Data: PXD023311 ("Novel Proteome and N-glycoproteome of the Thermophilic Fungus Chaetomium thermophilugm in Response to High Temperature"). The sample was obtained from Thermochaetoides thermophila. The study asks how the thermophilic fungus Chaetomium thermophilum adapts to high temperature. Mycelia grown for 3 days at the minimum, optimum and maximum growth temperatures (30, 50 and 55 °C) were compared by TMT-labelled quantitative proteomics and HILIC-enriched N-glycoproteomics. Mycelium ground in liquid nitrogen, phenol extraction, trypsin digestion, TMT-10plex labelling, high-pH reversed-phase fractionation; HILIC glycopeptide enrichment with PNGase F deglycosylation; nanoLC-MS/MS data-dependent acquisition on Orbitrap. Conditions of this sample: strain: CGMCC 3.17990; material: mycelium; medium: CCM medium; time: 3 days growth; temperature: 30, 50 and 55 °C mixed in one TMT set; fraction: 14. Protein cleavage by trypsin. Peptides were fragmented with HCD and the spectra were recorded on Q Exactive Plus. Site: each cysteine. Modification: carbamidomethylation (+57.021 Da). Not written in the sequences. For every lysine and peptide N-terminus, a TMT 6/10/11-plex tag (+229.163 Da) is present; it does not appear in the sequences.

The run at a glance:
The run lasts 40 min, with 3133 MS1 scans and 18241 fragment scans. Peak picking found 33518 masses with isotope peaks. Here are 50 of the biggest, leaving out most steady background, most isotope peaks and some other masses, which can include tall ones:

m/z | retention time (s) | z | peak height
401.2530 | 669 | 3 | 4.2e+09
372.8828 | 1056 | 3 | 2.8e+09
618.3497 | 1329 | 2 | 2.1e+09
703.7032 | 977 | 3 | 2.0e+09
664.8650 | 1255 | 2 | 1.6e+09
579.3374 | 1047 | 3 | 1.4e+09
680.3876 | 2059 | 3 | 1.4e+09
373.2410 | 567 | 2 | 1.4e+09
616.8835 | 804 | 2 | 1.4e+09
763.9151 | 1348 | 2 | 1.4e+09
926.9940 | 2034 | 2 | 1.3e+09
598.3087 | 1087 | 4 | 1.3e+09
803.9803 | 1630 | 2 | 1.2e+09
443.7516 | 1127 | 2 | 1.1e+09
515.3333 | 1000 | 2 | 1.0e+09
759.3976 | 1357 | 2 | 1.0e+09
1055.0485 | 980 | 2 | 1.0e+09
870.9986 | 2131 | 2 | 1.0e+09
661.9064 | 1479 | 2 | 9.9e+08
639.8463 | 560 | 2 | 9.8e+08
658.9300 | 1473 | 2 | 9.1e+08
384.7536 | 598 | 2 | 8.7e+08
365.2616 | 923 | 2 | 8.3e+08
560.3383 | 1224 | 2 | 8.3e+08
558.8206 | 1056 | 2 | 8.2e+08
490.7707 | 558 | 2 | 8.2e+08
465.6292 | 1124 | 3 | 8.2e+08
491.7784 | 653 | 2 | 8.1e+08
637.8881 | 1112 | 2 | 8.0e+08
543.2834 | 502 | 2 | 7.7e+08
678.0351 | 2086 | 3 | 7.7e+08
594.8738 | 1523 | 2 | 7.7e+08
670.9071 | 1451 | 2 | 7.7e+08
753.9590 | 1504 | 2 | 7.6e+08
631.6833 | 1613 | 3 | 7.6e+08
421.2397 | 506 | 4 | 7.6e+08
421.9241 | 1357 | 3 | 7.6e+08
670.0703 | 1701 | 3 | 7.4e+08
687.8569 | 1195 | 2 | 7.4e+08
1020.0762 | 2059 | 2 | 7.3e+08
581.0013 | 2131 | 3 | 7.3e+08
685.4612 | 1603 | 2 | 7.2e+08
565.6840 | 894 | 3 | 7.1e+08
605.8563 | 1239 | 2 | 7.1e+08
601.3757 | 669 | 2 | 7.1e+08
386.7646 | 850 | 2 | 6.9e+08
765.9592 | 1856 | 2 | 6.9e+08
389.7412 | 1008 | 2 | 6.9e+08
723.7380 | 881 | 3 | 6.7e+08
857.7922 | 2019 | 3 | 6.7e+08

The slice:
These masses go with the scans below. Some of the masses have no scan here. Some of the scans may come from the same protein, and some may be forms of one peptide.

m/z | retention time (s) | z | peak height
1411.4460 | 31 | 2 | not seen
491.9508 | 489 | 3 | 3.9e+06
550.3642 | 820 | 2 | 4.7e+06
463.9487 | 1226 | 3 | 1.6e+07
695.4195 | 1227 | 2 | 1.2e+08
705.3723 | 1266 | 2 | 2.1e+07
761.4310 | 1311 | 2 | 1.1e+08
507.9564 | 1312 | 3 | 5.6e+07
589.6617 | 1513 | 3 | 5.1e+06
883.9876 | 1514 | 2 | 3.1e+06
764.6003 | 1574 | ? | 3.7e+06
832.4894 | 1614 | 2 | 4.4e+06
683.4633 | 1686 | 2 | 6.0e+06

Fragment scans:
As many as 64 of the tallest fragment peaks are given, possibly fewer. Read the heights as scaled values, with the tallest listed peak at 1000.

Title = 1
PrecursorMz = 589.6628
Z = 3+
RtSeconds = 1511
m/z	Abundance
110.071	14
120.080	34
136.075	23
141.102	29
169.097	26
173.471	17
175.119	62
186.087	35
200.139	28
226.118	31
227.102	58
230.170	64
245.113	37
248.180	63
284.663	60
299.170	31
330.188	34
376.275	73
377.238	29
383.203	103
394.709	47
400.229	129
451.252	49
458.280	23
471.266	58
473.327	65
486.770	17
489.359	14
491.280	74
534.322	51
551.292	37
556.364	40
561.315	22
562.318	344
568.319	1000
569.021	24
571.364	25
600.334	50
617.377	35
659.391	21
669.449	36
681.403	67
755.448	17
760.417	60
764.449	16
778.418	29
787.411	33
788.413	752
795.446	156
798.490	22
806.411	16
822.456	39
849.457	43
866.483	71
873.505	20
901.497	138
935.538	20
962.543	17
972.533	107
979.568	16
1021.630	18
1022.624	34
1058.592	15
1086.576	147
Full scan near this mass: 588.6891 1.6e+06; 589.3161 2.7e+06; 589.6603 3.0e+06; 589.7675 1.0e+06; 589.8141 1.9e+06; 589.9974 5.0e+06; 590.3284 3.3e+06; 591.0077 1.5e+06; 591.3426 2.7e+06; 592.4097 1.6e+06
Potential peptides:
  FNAPELANLPAPQR 99%
Source protein: HMG box domain-containing protein (CTHT_0009550, G0S0C7, Chaetomium thermophilum)
Ion assignments:
120.080: immonium F
141.102: internal AP-CO
169.097: internal AP
175.119: y1
186.087: internal NA
226.118: internal PQ
227.102: internal PE
230.170: whole tag
284.663: y5 2+
299.170: internal LAN
377.238: b1
383.203: y3-NH3
400.229: y3
471.266: y4
491.280: b2
534.322: a3
551.292: y5-NH3
562.318: b3
568.319: y5
681.403: y6
760.417: a5
778.418: y7-NH3
788.413: b5
795.446: y7
849.457: y8-NH3
866.483: y8
873.505: a6
901.497: b6
962.543: y9-NH3
972.533: b7
979.568: y9
1086.576: b8

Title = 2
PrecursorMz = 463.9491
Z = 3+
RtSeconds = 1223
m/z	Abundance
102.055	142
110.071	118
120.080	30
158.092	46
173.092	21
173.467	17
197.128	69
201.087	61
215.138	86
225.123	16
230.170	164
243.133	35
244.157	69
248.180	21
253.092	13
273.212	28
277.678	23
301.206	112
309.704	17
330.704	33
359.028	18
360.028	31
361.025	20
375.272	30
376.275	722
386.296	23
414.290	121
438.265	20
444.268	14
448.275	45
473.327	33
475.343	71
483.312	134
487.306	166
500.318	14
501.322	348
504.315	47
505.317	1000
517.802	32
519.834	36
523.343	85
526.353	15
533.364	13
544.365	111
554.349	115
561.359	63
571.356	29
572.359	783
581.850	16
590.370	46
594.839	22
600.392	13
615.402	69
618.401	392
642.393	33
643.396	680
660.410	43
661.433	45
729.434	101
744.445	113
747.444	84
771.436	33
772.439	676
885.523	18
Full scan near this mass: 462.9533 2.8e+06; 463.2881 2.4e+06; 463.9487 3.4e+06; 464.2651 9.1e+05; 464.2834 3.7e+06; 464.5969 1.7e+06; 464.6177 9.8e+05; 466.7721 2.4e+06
Potential peptides:
  ALSAAELEK 99%
Source protein: HMG box domain-containing protein (CTHT_0009550, G0S0C7, Chaetomium thermophilum)
Ion assignments:
102.055: immonium E
173.092: internal AE-CO
201.087: internal AE
215.138: internal EL-CO
225.123: internal EL-H2O
230.170: whole tag
243.133: internal EL
244.157: y2-H2O 2+
273.212: a1
301.206: b1
309.704: y3 2+
376.275: y1
386.296: a2
414.290: b2
473.327: a3
483.312: b3-H2O
487.306: y2-H2O
501.322: b3
505.317: y2
544.365: a4
554.349: b4-H2O
572.359: b4
600.392: y3-H2O
615.402: a5
618.401: y3
643.396: b5
729.434: y4-H2O
744.445: a6
747.444: y4
772.439: b6
885.523: b7

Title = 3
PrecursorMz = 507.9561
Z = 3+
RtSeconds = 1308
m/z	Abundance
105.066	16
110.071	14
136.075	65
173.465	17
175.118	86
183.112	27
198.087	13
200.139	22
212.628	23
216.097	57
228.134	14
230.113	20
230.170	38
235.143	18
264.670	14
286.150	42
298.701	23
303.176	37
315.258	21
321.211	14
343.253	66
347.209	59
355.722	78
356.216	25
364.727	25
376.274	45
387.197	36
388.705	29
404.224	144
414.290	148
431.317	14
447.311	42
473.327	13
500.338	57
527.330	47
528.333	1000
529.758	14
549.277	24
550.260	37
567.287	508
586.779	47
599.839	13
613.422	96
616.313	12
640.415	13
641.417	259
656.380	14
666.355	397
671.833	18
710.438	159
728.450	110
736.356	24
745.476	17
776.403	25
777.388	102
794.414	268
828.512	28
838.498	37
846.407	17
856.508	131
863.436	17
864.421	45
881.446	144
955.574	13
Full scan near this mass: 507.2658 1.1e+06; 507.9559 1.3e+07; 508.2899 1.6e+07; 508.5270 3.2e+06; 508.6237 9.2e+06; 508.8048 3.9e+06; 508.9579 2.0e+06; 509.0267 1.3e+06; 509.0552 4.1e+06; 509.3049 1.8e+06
Potential peptides:
  LANISQVYTQR 99%
Source protein: Proteasome alpha-type subunits domain-containing protein (CTHT_0063920, G0SEJ0, Chaetomium thermophilum)
Ion assignments:
136.075: immonium Y
175.118: y1
198.087: internal SQ-H2O
200.139: internal NI-CO
216.097: internal SQ
228.134: internal NI
230.113: internal TQ
230.170: whole tag
286.150: y2-NH3
303.176: y2
315.258: a1
343.253: b1
387.197: y3-NH3
388.705: y6-H2O 2+
404.224: y3
414.290: b2
500.338: a3
528.333: b3
549.277: y4-H2O
550.260: y4-NH3
567.287: y4
613.422: a4
641.417: b4
666.355: y5
710.438: b5-H2O
728.450: b5
776.403: y6-H2O
777.388: y6-NH3
794.414: y6
828.512: a6
838.498: b6-H2O
856.508: b6
863.436: y7-H2O
864.421: y7-NH3
881.446: y7
955.574: b7

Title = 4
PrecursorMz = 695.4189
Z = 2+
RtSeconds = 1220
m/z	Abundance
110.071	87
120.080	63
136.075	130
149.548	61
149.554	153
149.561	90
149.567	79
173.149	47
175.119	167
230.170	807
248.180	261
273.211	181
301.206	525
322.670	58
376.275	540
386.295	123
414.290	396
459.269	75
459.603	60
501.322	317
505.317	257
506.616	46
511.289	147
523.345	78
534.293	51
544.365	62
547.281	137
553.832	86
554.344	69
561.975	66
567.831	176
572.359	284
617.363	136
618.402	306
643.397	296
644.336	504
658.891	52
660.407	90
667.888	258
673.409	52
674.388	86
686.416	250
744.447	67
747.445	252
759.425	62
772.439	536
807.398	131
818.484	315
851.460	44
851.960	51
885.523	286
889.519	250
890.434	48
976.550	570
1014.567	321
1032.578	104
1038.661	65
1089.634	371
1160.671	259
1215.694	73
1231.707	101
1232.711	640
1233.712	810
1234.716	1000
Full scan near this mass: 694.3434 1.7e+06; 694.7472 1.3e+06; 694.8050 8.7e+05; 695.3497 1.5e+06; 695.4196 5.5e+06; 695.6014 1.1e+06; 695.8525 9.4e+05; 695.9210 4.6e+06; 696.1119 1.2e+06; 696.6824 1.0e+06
The same neutral mass as scan 2, at another charge and at about the same time. The peaks in common include scan 2's b4, b5, b6, b7, y1, y2, y3 and y4.
Potential peptides:
  ALSAAELEK 99%
Source protein: HMG box domain-containing protein (CTHT_0009550, G0S0C7, Chaetomium thermophilum)
Ion assignments:
230.170: whole tag
273.211: a1
301.206: b1
376.275: y1
386.295: a2
414.290: b2
501.322: b3
505.317: y2
544.365: a4
554.344: b4-H2O
572.359: b4
618.402: y3
643.397: b5
686.416: prec-H2O 2+
744.447: a6
747.445: y4
772.439: b6
818.484: y5
885.523: b7
889.519: y6
976.550: y7
1014.567: b8
1089.634: y8

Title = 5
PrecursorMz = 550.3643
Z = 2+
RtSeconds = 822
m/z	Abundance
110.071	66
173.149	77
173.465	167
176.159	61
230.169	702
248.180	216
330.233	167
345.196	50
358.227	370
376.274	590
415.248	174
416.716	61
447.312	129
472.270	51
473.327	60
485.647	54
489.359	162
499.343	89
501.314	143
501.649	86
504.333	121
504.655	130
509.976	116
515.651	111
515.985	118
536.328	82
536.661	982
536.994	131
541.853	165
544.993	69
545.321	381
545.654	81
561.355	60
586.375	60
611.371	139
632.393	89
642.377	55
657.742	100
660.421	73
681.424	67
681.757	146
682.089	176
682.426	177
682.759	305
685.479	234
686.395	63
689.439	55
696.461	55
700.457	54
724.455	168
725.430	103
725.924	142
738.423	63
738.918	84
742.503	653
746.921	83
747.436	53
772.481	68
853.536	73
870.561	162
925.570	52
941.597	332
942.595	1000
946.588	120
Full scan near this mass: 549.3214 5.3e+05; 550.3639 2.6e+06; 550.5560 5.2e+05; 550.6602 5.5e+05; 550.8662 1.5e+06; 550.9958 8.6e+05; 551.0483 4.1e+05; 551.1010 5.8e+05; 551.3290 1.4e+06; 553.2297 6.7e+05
Potential peptides: no reliable match

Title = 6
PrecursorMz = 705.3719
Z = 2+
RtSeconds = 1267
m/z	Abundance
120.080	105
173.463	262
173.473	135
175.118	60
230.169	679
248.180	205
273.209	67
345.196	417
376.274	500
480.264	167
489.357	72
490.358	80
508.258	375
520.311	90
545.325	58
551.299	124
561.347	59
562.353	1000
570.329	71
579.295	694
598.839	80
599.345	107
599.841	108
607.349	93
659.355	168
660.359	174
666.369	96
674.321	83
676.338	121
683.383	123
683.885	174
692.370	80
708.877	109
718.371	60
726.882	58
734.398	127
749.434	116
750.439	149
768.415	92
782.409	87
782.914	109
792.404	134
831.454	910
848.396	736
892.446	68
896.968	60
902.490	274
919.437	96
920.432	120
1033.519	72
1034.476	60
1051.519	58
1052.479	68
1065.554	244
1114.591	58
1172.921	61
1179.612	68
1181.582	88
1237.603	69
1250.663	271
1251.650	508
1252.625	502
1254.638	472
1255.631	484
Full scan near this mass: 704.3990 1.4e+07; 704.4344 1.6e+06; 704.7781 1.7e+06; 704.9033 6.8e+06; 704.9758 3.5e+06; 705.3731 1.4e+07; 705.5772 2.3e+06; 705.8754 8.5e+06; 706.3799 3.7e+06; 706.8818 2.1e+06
Potential peptides:
  DYAPGDWK 99%
Source protein: Proteasome alpha-type subunits domain-containing protein (CTHT_0063920, G0SEJ0, Chaetomium thermophilum)
Ion assignments:
230.169: whole tag
345.196: b1
376.274: y1
480.264: a2
508.258: b2
545.325: y2-NH3
551.299: a3
562.353: y2
579.295: b3
660.359: y3-NH3
734.398: y4
831.454: y5
848.396: b6
902.490: y6
1034.476: b7
1065.554: y7

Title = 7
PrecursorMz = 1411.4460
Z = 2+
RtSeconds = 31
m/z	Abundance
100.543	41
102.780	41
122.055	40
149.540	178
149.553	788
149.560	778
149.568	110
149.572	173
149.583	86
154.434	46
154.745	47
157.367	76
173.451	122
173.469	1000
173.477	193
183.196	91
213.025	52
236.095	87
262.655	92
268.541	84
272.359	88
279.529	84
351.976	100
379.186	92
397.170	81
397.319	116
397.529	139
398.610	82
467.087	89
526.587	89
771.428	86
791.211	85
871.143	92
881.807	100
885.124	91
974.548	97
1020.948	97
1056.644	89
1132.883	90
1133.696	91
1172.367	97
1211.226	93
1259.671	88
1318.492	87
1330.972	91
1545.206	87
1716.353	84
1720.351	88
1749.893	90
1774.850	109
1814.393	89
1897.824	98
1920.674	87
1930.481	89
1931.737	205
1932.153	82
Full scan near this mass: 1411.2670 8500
Potential peptides: unidentified

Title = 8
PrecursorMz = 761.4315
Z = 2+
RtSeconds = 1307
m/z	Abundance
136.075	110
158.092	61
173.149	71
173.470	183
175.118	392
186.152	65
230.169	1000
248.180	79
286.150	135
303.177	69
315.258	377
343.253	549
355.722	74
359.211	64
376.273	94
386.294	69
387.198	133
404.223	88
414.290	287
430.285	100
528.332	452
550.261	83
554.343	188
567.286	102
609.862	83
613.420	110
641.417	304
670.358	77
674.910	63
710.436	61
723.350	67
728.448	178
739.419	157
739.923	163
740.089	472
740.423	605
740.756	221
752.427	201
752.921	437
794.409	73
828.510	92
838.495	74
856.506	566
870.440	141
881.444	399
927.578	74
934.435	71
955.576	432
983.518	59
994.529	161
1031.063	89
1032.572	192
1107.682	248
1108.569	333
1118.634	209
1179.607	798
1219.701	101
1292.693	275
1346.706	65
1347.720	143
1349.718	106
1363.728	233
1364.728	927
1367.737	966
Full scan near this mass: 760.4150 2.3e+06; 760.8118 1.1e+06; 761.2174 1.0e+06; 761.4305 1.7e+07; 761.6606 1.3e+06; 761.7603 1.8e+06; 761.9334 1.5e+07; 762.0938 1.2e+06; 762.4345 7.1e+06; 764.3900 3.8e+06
Same neutral mass as scan 3, at another charge and at about the same time. The peaks in common include that scan's b6, b7, y1, y2, y3, y4, y6 and y7.
Potential peptides:
  LANISQVYTQR 99%
Source protein: Proteasome alpha-type subunits domain-containing protein (CTHT_0063920, G0SEJ0, Chaetomium thermophilum)
Ion assignments:
136.075: immonium Y
158.092: y1-NH3
175.118: y1
230.169: whole tag
286.150: y2-NH3
303.177: y2
315.258: a1
343.253: b1
386.294: a2
387.198: y3-NH3
404.223: y3
414.290: b2
528.332: b3
550.261: y4-NH3
567.286: y4
613.420: a4
641.417: b4
710.436: b5-H2O
728.448: b5
752.427: prec-H2O 2+
752.921: prec-NH3 2+
794.409: y6
828.510: a6
838.495: b6-H2O
856.506: b6
881.444: y7
927.578: a7
955.576: b7
994.529: y8
1108.569: y9
1118.634: b8
1179.607: y10

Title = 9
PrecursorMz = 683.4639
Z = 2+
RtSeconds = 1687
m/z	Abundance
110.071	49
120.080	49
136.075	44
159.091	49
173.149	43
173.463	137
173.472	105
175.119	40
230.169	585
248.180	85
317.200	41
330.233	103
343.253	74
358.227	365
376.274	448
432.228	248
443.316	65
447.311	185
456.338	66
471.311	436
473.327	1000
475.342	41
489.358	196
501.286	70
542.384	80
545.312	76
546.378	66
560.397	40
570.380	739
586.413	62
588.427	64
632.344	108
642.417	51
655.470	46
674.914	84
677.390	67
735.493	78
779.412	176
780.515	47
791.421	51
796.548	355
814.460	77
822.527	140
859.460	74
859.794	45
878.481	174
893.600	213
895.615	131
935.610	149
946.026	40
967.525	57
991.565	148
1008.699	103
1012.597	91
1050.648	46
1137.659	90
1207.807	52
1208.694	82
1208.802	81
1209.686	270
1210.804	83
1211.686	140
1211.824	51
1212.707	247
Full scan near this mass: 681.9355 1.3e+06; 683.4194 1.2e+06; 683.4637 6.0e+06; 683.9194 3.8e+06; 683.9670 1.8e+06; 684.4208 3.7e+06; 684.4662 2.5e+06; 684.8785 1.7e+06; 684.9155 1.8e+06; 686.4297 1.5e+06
Potential peptides:
  QLVLPLPK 95%
Source protein: Putative ubiquitin fusion degradation protein (CTHT_0001560, G0RZ35, Chaetomium thermophilum)
Ion assignments:
230.169: whole tag
330.233: a1
358.227: b1
376.274: y1
443.316: a2
471.311: b2
473.327: y2
542.384: a3
570.380: b3
586.413: y3
780.515: b5
796.548: y5
893.600: b6
895.615: y6
1008.699: y7

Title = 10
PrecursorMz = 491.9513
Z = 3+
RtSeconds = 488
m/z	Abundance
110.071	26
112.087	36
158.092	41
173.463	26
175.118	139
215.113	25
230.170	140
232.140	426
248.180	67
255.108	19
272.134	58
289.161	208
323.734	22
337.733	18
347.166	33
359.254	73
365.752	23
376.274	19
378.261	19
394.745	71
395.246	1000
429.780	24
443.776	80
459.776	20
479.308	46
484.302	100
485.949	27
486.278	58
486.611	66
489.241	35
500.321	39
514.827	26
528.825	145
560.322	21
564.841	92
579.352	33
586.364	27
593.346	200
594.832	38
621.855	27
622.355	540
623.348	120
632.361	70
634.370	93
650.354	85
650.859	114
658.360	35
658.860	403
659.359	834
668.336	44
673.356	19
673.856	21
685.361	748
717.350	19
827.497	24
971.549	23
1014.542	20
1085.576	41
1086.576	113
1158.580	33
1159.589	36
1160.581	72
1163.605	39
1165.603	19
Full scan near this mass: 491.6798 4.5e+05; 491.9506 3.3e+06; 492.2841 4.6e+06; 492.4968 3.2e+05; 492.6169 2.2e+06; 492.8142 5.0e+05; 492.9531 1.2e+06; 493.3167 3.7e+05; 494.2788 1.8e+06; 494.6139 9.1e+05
Potential peptides:
  SKDPVAENR 99%
Source protein: Non-homologous end-joining factor 1 (CTHT_0074250, G0SI26, Chaetomium thermophilum)
Ion assignments:
112.087: immonium R-NH3
158.092: y1-NH3
175.118: y1
230.170: whole tag
272.134: y2-NH3
289.161: y2
337.733: b2 2+
395.246: b3 2+
443.776: b4 2+
484.302: b5-H2O 2+
485.949: prec-H2O 3+
486.278: prec-NH3 3+
486.611: prec-NH3 3+ M+1
489.241: y4
528.825: b6 2+
593.346: b7 2+
668.336: y6-NH3
685.361: y6

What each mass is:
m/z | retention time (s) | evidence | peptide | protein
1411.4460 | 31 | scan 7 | unknown | -
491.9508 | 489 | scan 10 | SKDPVAENR | Non-homologous end-joining factor 1 (G0SI26)
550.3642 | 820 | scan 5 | unknown | -
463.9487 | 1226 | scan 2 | ALSAAELEK | HMG box domain-containing protein (G0S0C7)
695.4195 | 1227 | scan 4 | ALSAAELEK | HMG box domain-containing protein (G0S0C7)
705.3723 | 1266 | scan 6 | DYAPGDWK | Proteasome alpha-type subunits domain-containing protein (G0SEJ0)
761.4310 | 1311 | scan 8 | LANISQVYTQR | Proteasome alpha-type subunits domain-containing protein (G0SEJ0)
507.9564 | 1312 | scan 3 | LANISQVYTQR | Proteasome alpha-type subunits domain-containing protein (G0SEJ0)
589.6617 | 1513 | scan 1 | FNAPELANLPAPQR | HMG box domain-containing protein (G0S0C7)
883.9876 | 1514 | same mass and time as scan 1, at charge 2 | FNAPELANLPAPQR | HMG box domain-containing protein (G0S0C7)
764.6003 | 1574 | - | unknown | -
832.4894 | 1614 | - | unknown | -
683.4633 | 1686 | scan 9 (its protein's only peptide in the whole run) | QLVLPLPK | Putative ubiquitin fusion degradation protein (G0RZ35) (rests on one peptide)

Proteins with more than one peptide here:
- Scans 1, 2 and 4: 2 peptides of HMG box domain-containing protein (CTHT_0009550, G0S0C7, Chaetomium thermophilum). These scans cover residues 174-182 and 252-265 of its 305 residues.
- Scans 3, 6 and 8: 2 peptides of Proteasome alpha-type subunits domain-containing protein (CTHT_0063920, G0SEJ0, Chaetomium thermophilum). These scans cover residues 116-126 and 185-192 of its 254 residues.